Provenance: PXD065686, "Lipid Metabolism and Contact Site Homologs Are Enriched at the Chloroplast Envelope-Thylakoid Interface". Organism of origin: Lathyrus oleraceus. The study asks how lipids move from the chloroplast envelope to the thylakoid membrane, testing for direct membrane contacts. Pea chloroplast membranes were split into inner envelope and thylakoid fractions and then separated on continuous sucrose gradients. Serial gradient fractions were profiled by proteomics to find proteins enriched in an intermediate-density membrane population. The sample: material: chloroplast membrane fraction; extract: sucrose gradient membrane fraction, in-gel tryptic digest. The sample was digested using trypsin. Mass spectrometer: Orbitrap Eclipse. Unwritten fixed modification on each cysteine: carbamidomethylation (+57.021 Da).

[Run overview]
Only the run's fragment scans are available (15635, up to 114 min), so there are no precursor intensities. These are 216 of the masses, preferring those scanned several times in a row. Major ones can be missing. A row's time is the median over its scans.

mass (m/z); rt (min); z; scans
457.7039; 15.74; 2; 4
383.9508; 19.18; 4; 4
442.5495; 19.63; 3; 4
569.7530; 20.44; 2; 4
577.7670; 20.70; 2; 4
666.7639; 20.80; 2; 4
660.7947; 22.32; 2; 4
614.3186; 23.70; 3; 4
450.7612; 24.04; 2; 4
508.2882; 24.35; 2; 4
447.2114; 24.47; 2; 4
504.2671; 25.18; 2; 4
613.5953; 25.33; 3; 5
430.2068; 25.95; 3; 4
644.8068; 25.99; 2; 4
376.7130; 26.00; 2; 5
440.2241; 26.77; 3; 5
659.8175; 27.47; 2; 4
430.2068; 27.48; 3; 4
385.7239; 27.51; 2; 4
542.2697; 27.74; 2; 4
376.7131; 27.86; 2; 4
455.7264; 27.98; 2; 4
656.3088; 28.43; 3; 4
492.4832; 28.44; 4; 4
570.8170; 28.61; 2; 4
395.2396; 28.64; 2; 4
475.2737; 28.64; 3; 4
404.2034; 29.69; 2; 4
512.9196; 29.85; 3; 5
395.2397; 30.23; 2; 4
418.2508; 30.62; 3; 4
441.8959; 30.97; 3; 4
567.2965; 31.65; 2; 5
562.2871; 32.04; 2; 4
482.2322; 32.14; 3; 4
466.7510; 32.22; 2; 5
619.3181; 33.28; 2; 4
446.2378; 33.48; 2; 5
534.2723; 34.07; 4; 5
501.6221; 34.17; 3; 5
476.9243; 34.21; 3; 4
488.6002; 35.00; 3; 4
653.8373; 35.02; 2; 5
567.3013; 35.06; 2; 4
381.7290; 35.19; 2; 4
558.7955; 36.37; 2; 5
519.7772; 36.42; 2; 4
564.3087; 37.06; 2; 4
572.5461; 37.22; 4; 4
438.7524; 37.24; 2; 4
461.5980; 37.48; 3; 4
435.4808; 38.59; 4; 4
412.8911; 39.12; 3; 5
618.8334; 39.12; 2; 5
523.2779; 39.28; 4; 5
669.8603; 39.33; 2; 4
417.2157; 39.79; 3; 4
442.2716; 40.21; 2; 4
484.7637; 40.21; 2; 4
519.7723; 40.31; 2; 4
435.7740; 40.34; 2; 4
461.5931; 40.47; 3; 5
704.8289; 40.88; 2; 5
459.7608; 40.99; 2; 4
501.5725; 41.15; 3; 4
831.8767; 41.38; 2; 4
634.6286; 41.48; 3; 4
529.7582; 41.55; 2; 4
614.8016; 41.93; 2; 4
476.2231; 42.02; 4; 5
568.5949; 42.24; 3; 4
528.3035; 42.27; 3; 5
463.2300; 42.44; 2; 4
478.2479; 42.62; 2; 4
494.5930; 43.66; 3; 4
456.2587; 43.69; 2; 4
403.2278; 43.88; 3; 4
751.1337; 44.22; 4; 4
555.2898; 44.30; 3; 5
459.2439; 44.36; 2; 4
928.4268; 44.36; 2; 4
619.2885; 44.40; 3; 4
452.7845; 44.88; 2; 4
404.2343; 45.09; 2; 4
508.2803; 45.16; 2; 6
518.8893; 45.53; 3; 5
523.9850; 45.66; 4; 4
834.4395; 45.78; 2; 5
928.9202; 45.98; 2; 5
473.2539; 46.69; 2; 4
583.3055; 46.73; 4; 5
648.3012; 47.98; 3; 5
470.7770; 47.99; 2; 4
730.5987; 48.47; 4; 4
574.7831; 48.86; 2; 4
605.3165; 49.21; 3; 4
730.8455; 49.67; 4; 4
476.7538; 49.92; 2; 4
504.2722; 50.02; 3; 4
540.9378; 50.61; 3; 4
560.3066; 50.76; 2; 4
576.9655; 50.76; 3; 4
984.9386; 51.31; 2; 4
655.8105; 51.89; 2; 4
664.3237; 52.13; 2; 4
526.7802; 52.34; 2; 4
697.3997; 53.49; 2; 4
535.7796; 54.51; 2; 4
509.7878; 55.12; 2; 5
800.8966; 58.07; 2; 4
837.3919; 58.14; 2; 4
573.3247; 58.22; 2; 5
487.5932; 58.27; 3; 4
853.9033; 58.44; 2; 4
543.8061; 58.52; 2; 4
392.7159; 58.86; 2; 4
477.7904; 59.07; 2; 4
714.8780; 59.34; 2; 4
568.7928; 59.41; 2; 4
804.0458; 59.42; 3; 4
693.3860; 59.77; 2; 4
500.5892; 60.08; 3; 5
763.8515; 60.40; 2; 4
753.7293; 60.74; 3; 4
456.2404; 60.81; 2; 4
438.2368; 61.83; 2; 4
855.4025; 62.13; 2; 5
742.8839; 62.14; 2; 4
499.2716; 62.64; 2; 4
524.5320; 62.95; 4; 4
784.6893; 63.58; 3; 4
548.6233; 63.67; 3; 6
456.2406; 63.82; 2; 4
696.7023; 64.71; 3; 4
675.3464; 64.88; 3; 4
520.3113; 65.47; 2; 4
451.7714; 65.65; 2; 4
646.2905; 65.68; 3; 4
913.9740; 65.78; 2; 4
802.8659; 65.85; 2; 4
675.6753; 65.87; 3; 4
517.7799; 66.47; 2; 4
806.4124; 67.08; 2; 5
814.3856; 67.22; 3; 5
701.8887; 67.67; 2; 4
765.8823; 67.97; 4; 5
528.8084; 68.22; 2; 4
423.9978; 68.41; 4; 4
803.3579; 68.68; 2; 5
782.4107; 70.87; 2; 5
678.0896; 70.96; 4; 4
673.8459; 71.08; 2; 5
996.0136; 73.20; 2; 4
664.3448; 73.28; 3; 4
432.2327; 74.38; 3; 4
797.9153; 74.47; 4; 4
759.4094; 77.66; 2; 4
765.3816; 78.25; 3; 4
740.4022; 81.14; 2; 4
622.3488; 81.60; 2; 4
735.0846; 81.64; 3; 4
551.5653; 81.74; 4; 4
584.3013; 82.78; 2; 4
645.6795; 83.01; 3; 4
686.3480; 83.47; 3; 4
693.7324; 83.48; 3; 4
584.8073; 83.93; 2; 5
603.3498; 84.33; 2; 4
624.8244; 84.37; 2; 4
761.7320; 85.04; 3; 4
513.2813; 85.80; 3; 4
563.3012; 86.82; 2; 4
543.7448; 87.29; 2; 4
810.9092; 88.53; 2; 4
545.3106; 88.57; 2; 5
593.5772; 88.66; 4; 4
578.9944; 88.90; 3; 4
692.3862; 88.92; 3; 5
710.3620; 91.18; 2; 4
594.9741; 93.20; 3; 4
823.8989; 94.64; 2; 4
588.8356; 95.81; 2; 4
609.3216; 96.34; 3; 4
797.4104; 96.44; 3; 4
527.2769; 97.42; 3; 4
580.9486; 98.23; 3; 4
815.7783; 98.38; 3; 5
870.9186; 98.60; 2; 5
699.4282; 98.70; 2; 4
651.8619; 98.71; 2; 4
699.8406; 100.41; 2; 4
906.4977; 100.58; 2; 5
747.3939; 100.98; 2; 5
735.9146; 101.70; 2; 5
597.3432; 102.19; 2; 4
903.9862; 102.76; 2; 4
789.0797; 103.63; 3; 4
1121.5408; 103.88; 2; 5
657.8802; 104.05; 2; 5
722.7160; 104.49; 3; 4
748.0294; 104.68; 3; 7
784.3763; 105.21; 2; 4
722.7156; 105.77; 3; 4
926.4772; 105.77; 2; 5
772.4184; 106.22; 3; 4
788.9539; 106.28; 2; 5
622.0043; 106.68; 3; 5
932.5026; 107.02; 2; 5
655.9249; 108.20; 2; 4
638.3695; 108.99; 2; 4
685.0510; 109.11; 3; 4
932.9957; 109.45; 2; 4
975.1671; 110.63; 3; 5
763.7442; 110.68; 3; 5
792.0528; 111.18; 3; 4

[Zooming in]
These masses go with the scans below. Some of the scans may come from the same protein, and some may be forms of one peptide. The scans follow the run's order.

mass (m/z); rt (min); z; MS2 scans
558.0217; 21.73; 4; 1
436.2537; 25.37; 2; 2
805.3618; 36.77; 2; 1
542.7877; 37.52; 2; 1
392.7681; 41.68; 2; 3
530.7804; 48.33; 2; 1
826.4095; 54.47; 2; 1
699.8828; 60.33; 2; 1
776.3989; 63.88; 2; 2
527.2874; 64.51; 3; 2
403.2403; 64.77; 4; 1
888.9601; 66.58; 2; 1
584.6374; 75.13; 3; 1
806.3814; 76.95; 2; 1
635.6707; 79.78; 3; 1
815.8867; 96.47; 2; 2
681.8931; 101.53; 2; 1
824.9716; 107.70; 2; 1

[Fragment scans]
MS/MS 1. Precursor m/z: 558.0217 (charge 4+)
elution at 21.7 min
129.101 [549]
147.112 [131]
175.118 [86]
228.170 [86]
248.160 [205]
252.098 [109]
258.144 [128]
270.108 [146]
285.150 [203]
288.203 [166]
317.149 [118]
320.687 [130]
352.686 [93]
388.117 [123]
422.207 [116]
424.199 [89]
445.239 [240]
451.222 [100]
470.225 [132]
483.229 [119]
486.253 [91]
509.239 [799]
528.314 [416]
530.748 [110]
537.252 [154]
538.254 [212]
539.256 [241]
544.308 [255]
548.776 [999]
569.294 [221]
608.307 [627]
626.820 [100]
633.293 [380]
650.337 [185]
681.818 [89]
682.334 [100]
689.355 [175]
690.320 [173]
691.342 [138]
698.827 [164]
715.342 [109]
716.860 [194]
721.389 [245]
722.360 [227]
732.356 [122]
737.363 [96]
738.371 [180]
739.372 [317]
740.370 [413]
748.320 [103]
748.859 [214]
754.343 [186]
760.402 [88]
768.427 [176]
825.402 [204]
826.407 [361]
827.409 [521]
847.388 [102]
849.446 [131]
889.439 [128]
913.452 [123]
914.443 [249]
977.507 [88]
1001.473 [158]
Fragment matches: none
Putative peptide: not identified

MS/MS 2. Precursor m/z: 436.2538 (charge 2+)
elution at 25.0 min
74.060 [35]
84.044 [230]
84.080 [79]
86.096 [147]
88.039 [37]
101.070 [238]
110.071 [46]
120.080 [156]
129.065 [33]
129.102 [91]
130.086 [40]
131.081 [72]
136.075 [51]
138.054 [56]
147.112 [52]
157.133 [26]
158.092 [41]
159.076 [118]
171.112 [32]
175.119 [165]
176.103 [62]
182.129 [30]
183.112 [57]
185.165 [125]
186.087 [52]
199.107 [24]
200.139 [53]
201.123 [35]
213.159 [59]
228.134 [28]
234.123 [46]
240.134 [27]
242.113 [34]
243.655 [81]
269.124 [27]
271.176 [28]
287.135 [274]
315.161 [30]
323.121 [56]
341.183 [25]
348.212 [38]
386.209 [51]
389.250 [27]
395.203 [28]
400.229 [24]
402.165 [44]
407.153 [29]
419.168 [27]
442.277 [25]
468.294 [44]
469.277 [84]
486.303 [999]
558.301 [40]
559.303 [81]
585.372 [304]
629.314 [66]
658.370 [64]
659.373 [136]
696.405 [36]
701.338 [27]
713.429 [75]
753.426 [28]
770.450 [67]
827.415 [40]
Fragment matches:
- y_1, 175.119
- y_3, 389.250
- y_4, 486.303
- y_4 2+, 243.655
- y_5, 585.372
- y_6, 713.429
- y_7, 770.450
- b_2, 159.076
- b_3, 287.135
- y_1-NH3, 158.092
- y_2-NH3, 271.176
- y_4-H2O, 468.294
- y_4-NH3, 469.277
- y_6-NH3, 696.405
- y_6-H2O 2+, 348.212
- y_7-NH3, 753.426
- b_3-H2O, 269.124
- a_1, 74.060
- a_2, 131.081
- internal-PT-CO, 171.112
- internal-GQ, 186.087
- internal-PT, 199.107
- internal-QV-CO, 200.139
- internal-QV, 228.134
- imm. Q-NH3, 84.044
- imm. L/I, 86.096
- imm. Q, 101.070
Putative peptide: TGQVPTLR
Confidence: 0.99
Protein: Protein root UVB sensitive 6 (KIW84_040022, A0A9D4X413)

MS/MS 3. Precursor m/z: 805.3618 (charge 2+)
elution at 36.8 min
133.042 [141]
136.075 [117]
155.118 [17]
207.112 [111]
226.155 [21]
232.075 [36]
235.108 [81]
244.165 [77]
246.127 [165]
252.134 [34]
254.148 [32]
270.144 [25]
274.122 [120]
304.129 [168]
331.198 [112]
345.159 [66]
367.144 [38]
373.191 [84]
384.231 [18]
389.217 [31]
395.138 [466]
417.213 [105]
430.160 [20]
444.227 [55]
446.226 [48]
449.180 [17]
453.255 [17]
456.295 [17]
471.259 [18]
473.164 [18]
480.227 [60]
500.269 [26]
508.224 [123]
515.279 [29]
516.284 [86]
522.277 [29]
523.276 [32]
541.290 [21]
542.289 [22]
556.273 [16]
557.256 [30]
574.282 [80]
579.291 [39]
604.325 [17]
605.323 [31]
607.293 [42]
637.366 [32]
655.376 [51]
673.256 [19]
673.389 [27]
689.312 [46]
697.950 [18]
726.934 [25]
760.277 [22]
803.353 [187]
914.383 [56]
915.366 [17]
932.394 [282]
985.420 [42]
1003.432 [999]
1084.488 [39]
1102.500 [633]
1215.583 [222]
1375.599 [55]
Fragment matches:
- y_2, 244.165
- y_3, 331.198
- y_4, 446.226
- y_5, 574.282
- y_6, 689.312
- y_7, 803.353
- y_8, 932.394
- y_9, 1003.432
- y_10, 1102.500
- y_11, 1215.583
- b_2, 235.108
- b_3, 395.138
- b_4, 508.224
- b_5, 607.293
- y_2-H2O, 226.155
- y_5-H2O, 556.273
- y_5-NH3, 557.256
- y_8-H2O, 914.383
- y_8-NH3, 915.366
- y_9-H2O, 985.420
- y_10-H2O, 1084.488
- a_2, 207.112
- a_3, 367.144
- a_4, 480.227
- a_5, 579.291
- internal-AC, 232.075
- internal-CL-CO, 246.127
- internal-CL, 274.122
- internal-ACL, 345.159
- internal-CLV, 373.191
- internal-AEND, 430.160
- internal-ACLV, 444.227
- internal-NDQD, 473.164
- imm. C(cam), 133.042
- imm. Y, 136.075
Putative peptide: YACLVAENDQDSPK
Confidence: 0.99
Protein: N-acetyltransferase domain-containing protein (KIW84_074705, A0A9D4ZYH3)

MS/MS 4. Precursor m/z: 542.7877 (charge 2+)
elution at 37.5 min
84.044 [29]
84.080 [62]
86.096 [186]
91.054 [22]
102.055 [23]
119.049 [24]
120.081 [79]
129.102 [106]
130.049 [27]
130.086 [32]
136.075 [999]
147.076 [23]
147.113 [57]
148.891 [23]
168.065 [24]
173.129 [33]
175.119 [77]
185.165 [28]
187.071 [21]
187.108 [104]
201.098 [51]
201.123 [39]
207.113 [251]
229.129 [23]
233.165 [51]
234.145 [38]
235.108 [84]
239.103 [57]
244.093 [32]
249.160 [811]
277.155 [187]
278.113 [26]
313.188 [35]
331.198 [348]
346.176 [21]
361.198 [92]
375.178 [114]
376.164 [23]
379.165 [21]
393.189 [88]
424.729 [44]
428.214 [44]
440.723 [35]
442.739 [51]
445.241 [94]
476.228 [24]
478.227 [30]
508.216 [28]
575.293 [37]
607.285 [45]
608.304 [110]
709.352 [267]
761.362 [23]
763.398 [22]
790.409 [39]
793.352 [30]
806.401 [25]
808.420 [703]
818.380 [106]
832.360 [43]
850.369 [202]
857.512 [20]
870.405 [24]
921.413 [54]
Fragment matches:
- y_1, 147.113
- y_2, 234.145
- y_3, 331.198
- y_4, 445.241
- y_5, 608.304
- y_6, 709.352
- y_7, 808.420
- b_2, 277.155
- y_1-H2O, 129.102
- y_1-NH3, 130.086
- y_3-H2O, 313.188
- y_4-NH3, 428.214
- y_6-H2O 2+, 346.176
- y_7-H2O, 790.409
- a_2, 249.160
- internal-VT-CO, 173.129
- internal-VT, 201.123
- internal-YN, 278.113
- internal-TYN, 379.165
- internal-VTYN, 478.227
- imm. K-NH3, 84.080
- imm. L/I, 86.096
- imm. Y, 136.075
Putative peptide: YIVTYNPSK
Confidence: 0.99
Protein: Protein root UVB sensitive 6 (KIW84_040022, A0A9D4X413)

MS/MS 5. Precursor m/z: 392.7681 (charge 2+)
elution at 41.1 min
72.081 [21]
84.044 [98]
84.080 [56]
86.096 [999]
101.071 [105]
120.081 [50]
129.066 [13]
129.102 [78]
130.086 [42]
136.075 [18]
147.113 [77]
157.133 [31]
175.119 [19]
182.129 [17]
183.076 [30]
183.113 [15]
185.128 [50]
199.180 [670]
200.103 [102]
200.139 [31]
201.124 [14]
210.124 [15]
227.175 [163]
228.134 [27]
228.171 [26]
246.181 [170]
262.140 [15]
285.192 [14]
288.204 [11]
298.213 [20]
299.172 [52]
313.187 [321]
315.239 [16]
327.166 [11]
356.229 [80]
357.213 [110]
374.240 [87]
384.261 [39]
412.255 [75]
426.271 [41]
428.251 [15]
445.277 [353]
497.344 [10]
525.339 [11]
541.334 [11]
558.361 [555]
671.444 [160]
Fragment matches:
- y_1, 147.113
- y_2, 246.181
- y_3, 374.240
- y_4, 445.277
- y_5, 558.361
- y_6, 671.444
- b_2, 227.175
- y_1-H2O, 129.102
- y_1-NH3, 130.086
- y_2-H2O, 228.171
- y_3-H2O, 356.229
- y_3-NH3, 357.213
- y_4-NH3, 428.251
- y_5-NH3, 541.334
- a_2, 199.180
- internal-IA-CO, 157.133
- internal-IA, 185.128
- internal-AQ, 200.103
- internal-QV-CO, 200.139
- internal-QV, 228.134
- internal-LIA, 298.213
- internal-AQV, 299.172
- internal-IAQ, 313.187
- internal-IAQV, 412.255
- internal-LIAQ, 426.271
- imm. V, 72.081
- imm. Q-NH3, 84.044
- imm. K-NH3, 84.080
- imm. L/I, 86.096
- imm. Q, 101.071
Putative peptide: LLIAQVK
Confidence: 0.98
Protein: Protein SLOW GREEN 1, chloroplastic (KIW84_061846, A0A9D5A511)

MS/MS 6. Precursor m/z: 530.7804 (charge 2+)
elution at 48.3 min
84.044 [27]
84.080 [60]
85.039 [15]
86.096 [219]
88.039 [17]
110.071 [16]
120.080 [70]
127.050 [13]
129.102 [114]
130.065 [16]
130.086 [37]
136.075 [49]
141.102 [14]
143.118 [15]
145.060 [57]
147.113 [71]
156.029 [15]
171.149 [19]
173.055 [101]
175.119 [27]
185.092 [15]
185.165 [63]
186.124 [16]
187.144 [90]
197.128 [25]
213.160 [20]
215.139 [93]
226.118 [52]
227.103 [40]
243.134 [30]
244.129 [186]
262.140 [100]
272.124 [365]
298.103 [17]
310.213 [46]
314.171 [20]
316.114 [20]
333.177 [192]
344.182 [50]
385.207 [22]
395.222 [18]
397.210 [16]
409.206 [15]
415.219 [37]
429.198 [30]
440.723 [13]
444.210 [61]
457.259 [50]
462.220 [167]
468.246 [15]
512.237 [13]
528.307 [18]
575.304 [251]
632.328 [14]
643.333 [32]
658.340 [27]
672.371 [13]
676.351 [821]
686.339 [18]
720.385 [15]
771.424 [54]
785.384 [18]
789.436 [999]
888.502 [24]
Fragment matches:
- y_1, 147.113
- y_2, 262.140
- y_3, 333.177
- y_4, 462.220
- y_5, 575.304
- y_6, 676.351
- y_7, 789.436
- y_7 2+, 395.222
- y_8, 888.502
- b_2, 173.055
- b_3, 272.124
- b_4, 385.207
- y_1-H2O, 129.102
- y_1-NH3, 130.086
- y_4-H2O, 444.210
- y_6-H2O, 658.340
- y_7-H2O, 771.424
- b_5-H2O, 468.246
- a_1, 88.039
- a_2, 145.060
- a_3, 244.129
- internal-VI-CO, 185.165
- internal-IT-CO, 187.144
- internal-IT-H2O, 197.128
- internal-VI, 213.160
- internal-IT, 215.139
- internal-LE, 243.134
- internal-EAD-H2O, 298.103
- internal-LEA, 314.171
- internal-EAD, 316.114
- internal-TLE, 344.182
- internal-TLEA, 415.219
- internal-LEAD, 429.198
- imm. E-H2O, 84.044
- imm. K-NH3, 84.080
- imm. L/I, 86.096
Putative peptide: DGVITLEADK
Confidence: 0.99
Protein: Cyanobacterial aminoacyl-tRNA synthetase CAAD domain-containing protein (KIW84_023003, A0A9D4YDW2)

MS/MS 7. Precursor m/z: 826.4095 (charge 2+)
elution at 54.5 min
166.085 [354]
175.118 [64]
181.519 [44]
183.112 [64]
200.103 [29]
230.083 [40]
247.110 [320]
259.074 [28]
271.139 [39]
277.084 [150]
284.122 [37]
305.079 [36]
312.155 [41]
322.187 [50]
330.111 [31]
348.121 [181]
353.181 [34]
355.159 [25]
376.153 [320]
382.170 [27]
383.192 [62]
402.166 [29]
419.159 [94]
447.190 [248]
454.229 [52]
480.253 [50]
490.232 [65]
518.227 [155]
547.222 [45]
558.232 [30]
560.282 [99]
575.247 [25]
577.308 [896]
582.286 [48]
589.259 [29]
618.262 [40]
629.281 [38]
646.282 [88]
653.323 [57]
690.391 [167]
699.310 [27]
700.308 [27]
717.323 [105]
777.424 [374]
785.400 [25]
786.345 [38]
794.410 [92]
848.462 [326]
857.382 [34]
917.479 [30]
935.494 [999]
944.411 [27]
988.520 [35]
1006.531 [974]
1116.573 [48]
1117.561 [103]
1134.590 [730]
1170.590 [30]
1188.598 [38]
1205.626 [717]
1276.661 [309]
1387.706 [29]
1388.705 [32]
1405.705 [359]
Fragment matches:
- y_1, 175.118
- y_2, 322.187
- y_4, 480.253
- y_5, 577.308
- y_6, 690.391
- y_7, 777.424
- y_8, 848.462
- y_9, 935.494
- y_10, 1006.531
- y_11, 1134.590
- y_12, 1205.626
- y_13, 1276.661
- y_14, 1405.705
- b_2, 247.110
- b_3, 376.153
- b_4, 447.190
- b_5, 518.227
- b_6, 646.282
- b_7, 717.323
- y_5-NH3, 560.282
- y_9-H2O, 917.479
- y_10-H2O, 988.520
- y_11-H2O, 1116.573
- y_11-NH3, 1117.561
- y_12-NH3, 1188.598
- y_14-H2O, 1387.706
- b_2-CH4SO, 183.112
- b_3-CH4SO, 312.155
- b_4-CH4SO, 383.192
- b_5-CH4SO, 454.229
- b_6-CH4SO, 582.286
- b_7-CH4SO, 653.323
- b_7-H2O, 699.310
- b_8-H2O, 786.345
- b_9-H2O, 857.382
- b_10-H2O, 944.411
- a_5, 490.232
- precursor-CH4SO 2+, 794.410
- internal-AQ, 200.103
- internal-M[Oxidation]E-H2O, 259.074
- internal-AAQ, 271.139
- internal-M[Oxidation]E, 277.084
- internal-M[Oxidation]EA-H2O, 330.111
- internal-M[Oxidation]EA, 348.121
- internal-M[Oxidation]EAA, 419.159
- y_14-H2O 13C, 1388.705
Putative peptide: VM[Oxidation]EAAQASASLPGTFR
Confidence: 0.99
Protein: Variant 2 (KIW84_060966, A0A9D4W1M5)

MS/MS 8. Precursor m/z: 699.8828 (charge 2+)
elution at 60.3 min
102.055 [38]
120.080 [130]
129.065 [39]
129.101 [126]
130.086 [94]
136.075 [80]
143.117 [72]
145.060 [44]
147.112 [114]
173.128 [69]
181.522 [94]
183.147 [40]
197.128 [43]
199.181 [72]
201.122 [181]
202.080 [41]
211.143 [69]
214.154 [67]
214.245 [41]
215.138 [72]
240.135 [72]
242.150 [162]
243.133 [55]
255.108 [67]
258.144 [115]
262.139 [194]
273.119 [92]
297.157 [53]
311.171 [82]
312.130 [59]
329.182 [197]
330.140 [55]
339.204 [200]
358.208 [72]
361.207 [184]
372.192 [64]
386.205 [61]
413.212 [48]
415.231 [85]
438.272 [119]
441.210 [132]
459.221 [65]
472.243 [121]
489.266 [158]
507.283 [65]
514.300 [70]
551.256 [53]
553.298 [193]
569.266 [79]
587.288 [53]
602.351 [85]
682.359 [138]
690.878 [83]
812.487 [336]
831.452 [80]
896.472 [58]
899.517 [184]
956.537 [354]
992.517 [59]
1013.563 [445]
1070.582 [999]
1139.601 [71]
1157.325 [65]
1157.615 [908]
Fragment matches:
- y_1, 147.112
- y_2, 262.139
- y_3, 361.207
- y_4, 489.266
- y_5, 602.351
- y_7, 812.487
- y_8, 899.517
- y_9, 956.537
- y_10, 1013.563
- y_10 2+, 507.283
- y_11, 1070.582
- y_12, 1157.615
- b_2, 129.065
- b_3, 242.150
- b_4, 329.182
- b_5, 386.205
- y_1-H2O, 129.101
- y_1-NH3, 130.086
- y_4-NH3, 472.243
- y_12-H2O, 1139.601
- b_4-H2O, 311.171
- b_8-H2O, 569.266
- b_9-H2O, 682.359
- a_3, 214.154
- a_5, 358.208
- precursor-H2O 2+, 690.878
- internal-SG, 145.060
- internal-IS-CO, 173.128
- internal-IS, 201.122
- internal-SGG, 202.080
- internal-LP, 211.143
- internal-GIS-H2O, 240.135
- internal-GIS, 258.144
- internal-PLQ, 339.204
- internal-PLQV, 438.272
- internal-PLQVD, 553.298
Putative peptide: AGISGGGSLPLQVDK
Confidence: 0.99
Protein: Acyl-activating enzyme 16 (KIW84_071919, A0A9D4ZWQ7)

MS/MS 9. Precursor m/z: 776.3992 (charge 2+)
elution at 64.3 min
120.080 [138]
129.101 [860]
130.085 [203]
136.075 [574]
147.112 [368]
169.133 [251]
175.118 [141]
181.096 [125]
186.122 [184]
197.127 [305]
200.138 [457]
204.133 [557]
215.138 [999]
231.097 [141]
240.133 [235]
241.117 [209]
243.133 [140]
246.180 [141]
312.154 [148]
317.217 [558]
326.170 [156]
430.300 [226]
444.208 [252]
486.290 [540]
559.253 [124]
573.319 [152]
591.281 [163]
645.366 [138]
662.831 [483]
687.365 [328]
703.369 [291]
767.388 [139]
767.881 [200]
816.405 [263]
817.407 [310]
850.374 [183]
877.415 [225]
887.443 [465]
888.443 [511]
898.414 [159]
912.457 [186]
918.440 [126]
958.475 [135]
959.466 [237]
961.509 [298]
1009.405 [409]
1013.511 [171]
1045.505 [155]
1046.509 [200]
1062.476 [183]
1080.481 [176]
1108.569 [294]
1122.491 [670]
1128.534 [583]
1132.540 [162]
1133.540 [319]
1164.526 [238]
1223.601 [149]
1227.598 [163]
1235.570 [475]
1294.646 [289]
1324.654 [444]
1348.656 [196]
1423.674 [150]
Fragment matches:
- y_1, 147.112
- y_2, 204.133
- y_3, 317.217
- y_4, 430.300
- y_9, 961.509
- y_10, 1108.569
- y_11, 1223.601
- y_12, 1294.646
- y_13, 1423.674
- b_4, 444.208
- b_5, 591.281
- b_9, 1009.405
- b_10, 1122.491
- b_11, 1235.570
- b_12, 1348.656
- y_1-H2O, 129.101
- y_1-NH3, 130.085
- y_2-H2O, 186.122
- b_2-H2O, 240.133
- b_2-NH3, 241.117
- b_3-NH3, 312.154
- precursor-H2O 2+, 767.388
- precursor-NH3 2+, 767.881
- imm. F, 120.080
Putative peptide: KEADFSTDDIILGK
Confidence: 0.99
Protein: Chloroplast stem-loop binding protein of 41 kDa b (KIW84_030679, A0A9D4XT18)

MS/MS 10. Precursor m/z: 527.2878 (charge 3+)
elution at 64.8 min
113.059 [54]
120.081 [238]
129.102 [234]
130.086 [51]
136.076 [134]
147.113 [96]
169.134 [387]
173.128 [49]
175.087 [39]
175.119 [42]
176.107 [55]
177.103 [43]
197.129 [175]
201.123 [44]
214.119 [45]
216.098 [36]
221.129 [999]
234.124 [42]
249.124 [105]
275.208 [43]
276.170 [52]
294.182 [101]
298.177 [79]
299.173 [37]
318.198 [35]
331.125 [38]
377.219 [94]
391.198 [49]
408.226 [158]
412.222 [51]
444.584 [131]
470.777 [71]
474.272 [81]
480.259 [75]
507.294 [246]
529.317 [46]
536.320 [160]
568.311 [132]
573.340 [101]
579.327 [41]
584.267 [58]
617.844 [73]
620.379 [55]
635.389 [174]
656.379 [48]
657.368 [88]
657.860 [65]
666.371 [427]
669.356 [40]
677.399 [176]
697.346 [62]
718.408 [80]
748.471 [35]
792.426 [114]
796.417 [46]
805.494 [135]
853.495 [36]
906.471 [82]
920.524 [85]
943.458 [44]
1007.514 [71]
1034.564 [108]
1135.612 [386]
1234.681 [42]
Fragment matches: none
Putative peptide: unassigned

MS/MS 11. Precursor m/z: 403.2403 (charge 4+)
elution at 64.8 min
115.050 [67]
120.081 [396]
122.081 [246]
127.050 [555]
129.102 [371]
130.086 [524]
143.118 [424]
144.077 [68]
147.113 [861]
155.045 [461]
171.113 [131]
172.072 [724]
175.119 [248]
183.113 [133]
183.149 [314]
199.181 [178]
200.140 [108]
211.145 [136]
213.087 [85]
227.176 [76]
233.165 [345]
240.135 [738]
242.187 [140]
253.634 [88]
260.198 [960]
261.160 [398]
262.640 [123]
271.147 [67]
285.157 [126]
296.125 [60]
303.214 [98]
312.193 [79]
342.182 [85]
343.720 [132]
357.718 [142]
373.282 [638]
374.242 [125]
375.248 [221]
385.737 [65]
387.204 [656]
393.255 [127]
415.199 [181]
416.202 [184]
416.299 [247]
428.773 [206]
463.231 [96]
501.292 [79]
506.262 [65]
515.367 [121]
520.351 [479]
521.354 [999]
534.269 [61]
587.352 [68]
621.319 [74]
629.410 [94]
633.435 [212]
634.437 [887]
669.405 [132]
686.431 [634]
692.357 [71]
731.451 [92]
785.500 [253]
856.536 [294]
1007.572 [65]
Fragment matches: none
Putative peptide: none found

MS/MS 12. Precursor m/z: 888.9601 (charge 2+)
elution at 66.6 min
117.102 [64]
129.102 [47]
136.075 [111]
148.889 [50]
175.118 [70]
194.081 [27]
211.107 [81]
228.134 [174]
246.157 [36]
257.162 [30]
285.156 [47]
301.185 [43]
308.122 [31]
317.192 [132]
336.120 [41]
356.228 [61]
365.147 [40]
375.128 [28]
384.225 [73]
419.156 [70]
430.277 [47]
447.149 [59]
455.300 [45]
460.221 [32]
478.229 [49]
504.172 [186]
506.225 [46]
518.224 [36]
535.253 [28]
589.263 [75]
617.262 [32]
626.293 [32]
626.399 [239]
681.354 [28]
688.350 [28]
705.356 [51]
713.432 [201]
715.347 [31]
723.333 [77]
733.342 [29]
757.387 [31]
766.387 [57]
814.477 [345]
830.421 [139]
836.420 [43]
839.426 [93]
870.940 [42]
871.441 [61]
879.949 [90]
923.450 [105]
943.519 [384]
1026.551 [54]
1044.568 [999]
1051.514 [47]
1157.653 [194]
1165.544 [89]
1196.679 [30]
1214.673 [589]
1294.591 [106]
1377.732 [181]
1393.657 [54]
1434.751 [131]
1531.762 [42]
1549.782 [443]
Fragment matches:
- y_1, 175.118
- y_2, 246.157
- y_3, 317.192
- y_4, 430.277
- y_6, 626.399
- y_7, 713.432
- y_8, 814.477
- y_9, 943.519
- y_10, 1044.568
- y_11, 1157.653
- y_12, 1214.673
- y_13, 1377.732
- y_14, 1434.751
- y_15, 1549.782
- y_16 2+, 839.426
- b_2, 228.134
- b_15, 1531.762
- y_10-H2O, 1026.551
- y_15-H2O 2+, 766.387
- y_16-H2O 2+, 830.421
- b_2-NH3, 211.107
- b_7-H2O, 715.347
- precursor-H2O 2+, 879.949
- internal-N[Deamidated]GY, 336.120
- imm. Y, 136.075
Putative peptide: VQN[Deamidated]GYGLTETSPVIAAR
Confidence: 0.99
Protein: Acyl-activating enzyme 16 (KIW84_071919, A0A9D4ZWQ7)

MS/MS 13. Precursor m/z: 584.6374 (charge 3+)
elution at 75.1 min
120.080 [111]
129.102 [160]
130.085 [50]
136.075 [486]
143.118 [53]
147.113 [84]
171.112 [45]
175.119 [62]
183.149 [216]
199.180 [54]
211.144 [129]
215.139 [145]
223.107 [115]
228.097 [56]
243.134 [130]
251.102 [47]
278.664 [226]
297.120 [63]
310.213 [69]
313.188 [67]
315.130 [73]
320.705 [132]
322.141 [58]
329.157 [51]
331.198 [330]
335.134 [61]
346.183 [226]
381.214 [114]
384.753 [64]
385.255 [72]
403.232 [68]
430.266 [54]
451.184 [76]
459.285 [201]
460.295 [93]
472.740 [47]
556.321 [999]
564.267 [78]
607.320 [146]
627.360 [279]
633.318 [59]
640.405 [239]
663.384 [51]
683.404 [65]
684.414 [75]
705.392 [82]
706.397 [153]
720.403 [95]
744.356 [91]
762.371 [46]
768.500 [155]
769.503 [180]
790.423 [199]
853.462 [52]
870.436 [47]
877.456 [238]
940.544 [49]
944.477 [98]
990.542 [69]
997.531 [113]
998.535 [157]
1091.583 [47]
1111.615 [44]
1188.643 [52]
Fragment matches:
- y_1, 175.119
- y_4, 346.183
- y_6, 556.321
- y_6 2+, 278.664
- y_7, 627.360
- y_8, 790.423
- y_9, 877.456
- y_10, 990.542
- y_11, 1091.583
- y_12, 1188.643
- b_2, 243.134
- b_5, 564.267
- b_7, 762.371
- y_4-NH3, 329.157
- b_7-H2O, 744.356
- b_9-H2O, 944.477
- a_2, 215.139
- internal-IG-CO, 143.118
- internal-IG, 171.112
- internal-PI-CO, 183.149
- internal-PI, 211.144
- internal-SY-CO, 223.107
- internal-SY, 251.102
- internal-SYA, 322.141
- internal-ESYA, 451.184
- imm. Y, 136.075
Putative peptide: IESYAPTLSYAPIGGGR
Confidence: 0.99
Protein: Protein FLUORESCENT IN BLUE LIGHT, chloroplastic (KIW84_045689, A0A9D5AX20)
Looks chimeric with: KLGVDGIQEGIPLVPSK [z=3] - y_1 147.113, y_3 331.198, y_4 430.266, y_6 640.405, b_10 997.531

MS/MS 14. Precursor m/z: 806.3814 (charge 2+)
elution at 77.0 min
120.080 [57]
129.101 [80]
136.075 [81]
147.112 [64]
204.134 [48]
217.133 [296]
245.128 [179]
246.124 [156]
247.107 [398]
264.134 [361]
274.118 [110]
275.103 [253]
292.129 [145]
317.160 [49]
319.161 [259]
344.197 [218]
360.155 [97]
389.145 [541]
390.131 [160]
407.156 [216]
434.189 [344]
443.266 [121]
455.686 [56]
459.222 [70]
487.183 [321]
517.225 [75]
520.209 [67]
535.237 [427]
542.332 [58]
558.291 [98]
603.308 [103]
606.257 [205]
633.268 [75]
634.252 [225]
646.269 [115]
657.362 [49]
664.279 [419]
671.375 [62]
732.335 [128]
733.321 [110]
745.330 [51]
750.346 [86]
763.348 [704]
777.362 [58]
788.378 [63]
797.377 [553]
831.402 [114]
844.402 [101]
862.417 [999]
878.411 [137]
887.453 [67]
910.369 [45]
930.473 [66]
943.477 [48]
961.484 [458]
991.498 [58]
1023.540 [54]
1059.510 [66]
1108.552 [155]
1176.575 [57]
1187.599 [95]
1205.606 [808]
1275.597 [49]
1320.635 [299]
Fragment matches: none
Putative peptide: not identified

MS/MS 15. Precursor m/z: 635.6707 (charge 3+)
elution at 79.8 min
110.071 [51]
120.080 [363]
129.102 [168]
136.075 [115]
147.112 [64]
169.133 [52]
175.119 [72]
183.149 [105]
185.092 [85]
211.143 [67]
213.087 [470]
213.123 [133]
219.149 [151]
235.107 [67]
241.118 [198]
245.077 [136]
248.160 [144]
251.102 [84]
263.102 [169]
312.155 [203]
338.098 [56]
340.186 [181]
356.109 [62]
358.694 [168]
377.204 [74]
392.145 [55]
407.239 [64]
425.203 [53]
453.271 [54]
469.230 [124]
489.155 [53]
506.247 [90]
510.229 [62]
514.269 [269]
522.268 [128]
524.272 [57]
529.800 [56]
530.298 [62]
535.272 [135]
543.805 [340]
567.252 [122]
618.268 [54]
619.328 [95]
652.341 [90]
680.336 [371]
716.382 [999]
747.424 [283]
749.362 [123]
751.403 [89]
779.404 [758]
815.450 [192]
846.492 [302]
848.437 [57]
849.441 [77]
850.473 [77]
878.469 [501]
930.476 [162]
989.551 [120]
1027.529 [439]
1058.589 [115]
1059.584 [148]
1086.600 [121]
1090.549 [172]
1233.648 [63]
Fragment matches:
- y_1, 147.112
- y_2, 248.160
- y_3, 377.204
- y_4, 506.247
- y_5, 619.328
- y_6, 716.382
- y_6 2+, 358.694
- y_7, 815.450
- y_8, 930.476
- y_9, 1027.529
- y_9 2+, 514.269
- b_5, 510.229
- b_6, 567.252
- b_7, 680.336
- b_8, 779.404
- b_9, 878.469
- b_11, 1090.549
- y_1-H2O, 129.102
- a_7, 652.341
- a_9, 850.473
- internal-PL-CO, 183.149
- internal-PD-CO, 185.092
- internal-PL, 211.143
- internal-PD, 213.087
- internal-VPD, 312.155
- internal-PLE, 340.186
- internal-VHGL, 407.239
- internal-PLEE, 469.230
- imm. H, 110.071
Putative peptide: DTGVHGLVVPDVPLEETK
Confidence: 0.99
Protein: CTPxI (KIW84_031560, A0A9D4XQU6)

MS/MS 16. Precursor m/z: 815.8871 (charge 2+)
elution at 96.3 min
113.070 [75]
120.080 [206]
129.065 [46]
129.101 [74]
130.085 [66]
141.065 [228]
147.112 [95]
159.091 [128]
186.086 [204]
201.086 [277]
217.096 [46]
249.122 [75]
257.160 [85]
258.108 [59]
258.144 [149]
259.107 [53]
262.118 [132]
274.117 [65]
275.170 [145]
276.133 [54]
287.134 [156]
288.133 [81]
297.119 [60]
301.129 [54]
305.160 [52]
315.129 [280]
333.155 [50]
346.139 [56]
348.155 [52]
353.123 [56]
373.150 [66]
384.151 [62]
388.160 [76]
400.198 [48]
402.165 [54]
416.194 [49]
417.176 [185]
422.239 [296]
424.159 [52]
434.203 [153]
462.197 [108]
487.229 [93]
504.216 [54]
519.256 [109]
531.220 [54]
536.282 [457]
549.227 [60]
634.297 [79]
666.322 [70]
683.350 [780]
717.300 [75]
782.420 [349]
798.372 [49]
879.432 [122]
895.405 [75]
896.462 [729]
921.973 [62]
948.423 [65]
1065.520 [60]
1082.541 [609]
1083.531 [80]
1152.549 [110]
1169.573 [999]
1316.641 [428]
Fragment matches:
- y_1, 147.112
- y_2, 275.170
- y_3, 422.239
- y_4, 536.282
- y_5, 683.350
- y_6, 782.420
- y_7, 896.462
- y_8, 1082.541
- y_9, 1169.573
- y_10, 1316.641
- b_3, 186.086
- b_4, 315.129
- b_5, 462.197
- b_6, 549.227
- b_9, 948.423
- y_1-H2O, 129.101
- y_1-NH3, 130.085
- y_2-H2O, 257.160
- y_2-NH3, 258.144
- y_4-NH3, 519.256
- y_5-NH3, 666.322
- y_7-NH3, 879.432
- y_8-NH3, 1065.520
- y_9-NH3, 1152.549
- b_4-H2O, 297.119
- b_6-H2O, 531.220
- b_7-H2O, 717.300
- a_4, 287.134
- a_5, 434.203
- internal-GA, 129.065
- internal-AE, 201.086
- internal-GAE, 258.108
- internal-FN, 262.118
- internal-SW, 274.117
- internal-FQ, 276.133
- internal-WN, 301.129
- internal-AEF, 348.155
- internal-SWN, 388.160
- internal-WNV, 400.198
- internal-SWNV, 487.229
- imm. F, 120.080
- imm. W, 159.091
Putative peptide: GGAEFSWNVFNFQK
Confidence: 0.99
Protein: Outer envelope pore protein 21, chloroplastic (OEP21, Q9SM57)

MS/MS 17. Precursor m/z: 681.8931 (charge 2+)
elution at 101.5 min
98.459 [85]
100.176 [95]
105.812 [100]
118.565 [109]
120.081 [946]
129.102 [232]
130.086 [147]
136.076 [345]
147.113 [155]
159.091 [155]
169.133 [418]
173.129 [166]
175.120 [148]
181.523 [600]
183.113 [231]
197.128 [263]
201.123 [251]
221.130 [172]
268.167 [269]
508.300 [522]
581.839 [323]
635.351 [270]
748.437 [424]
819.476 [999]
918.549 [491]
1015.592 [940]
Fragment matches:
- y_1, 147.113
- y_5, 635.351
- y_6, 748.437
- y_7, 819.476
- y_8, 918.549
- y_9, 1015.592
- y_9 2+, 508.300
- y_10 2+, 581.839
- b_2, 201.123
- y_1-H2O, 129.102
- y_1-NH3, 130.086
- b_2-H2O, 183.113
- a_2, 173.129
- internal-PV-CO, 169.133
- internal-PV, 197.128
- internal-PVA, 268.167
- imm. F, 120.081
Putative peptide: VTFPVALLNNFK
Confidence: 0.99
Protein: Ycf20-like protein (KIW84_054623, A0A9D5AES0)

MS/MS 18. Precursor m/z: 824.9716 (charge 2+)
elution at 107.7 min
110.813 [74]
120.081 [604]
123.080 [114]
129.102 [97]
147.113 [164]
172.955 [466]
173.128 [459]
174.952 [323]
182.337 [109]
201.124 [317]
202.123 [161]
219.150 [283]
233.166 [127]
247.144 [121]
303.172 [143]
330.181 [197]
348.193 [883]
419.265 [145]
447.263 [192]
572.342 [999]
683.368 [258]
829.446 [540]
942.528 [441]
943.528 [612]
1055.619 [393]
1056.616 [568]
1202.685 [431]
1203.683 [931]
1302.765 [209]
Fragment matches:
- y_1, 147.113
- y_5, 572.342
- y_7, 829.446
- y_8, 942.528
- y_9, 1055.619
- y_10, 1202.685
- b_2, 201.124
- b_3, 348.193
- b_4, 447.263
- y_1-H2O, 129.102
- y_6-NH3, 683.368
- b_3-H2O, 330.181
- a_2, 173.128
- a_4, 419.265
- internal-FV-CO, 219.150
- internal-FV, 247.144
- imm. F, 120.081
Putative peptide: SLFVFLIEQPSQLK
Confidence: 0.99
Protein: Uncharacterized protein (KIW84_011554, A0A9D5BF98)

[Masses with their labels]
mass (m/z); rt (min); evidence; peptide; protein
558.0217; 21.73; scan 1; unassigned; -
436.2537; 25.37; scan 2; TGQVPTLR; Protein root UVB sensitive 6 (A0A9D4X413)
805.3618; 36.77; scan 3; YACLVAENDQDSPK; N-acetyltransferase domain-containing protein (A0A9D4ZYH3)
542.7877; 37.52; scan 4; YIVTYNPSK; Protein root UVB sensitive 6 (A0A9D4X413)
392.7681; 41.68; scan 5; LLIAQVK; Protein SLOW GREEN 1, chloroplastic (A0A9D5A511)
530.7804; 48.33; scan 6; DGVITLEADK; Cyanobacterial aminoacyl-tRNA synthetase CAAD domain-containing protein (A0A9D4YDW2)
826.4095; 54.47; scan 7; VM[Oxidation]EAAQASASLPGTFR; Variant 2 (A0A9D4W1M5)
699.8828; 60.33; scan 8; AGISGGGSLPLQVDK; Acyl-activating enzyme 16 (A0A9D4ZWQ7)
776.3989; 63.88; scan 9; KEADFSTDDIILGK; Chloroplast stem-loop binding protein of 41 kDa b (A0A9D4XT18)
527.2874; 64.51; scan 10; unassigned; -
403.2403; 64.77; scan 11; unassigned; -
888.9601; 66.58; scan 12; VQN[Deamidated]GYGLTETSPVIAAR; Acyl-activating enzyme 16 (A0A9D4ZWQ7)
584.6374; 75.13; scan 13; IESYAPTLSYAPIGGGR; Protein FLUORESCENT IN BLUE LIGHT, chloroplastic (A0A9D5AX20)
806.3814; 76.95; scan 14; unassigned; -
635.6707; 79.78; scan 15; DTGVHGLVVPDVPLEETK; CTPxI (A0A9D4XQU6)
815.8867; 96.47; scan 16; GGAEFSWNVFNFQK; OEP21
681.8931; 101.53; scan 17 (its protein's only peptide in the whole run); VTFPVALLNNFK; Ycf20-like protein (A0A9D5AES0) (rests on one peptide)
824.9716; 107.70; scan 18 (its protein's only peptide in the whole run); SLFVFLIEQPSQLK; Uncharacterized protein (A0A9D5BF98) (rests on one peptide)

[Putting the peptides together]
- Scans 2 and 4: 2 peptides of Protein root UVB sensitive 6 (KIW84_040022, A0A9D4X413). These scans cover residues 333-340 and 386-394 of its 509 residues.
- Scans 8 and 12: 2 peptides of Acyl-activating enzyme 16 (KIW84_071919, A0A9D4ZWQ7). These scans cover residues 441-455 and 464-480 of its 709 residues.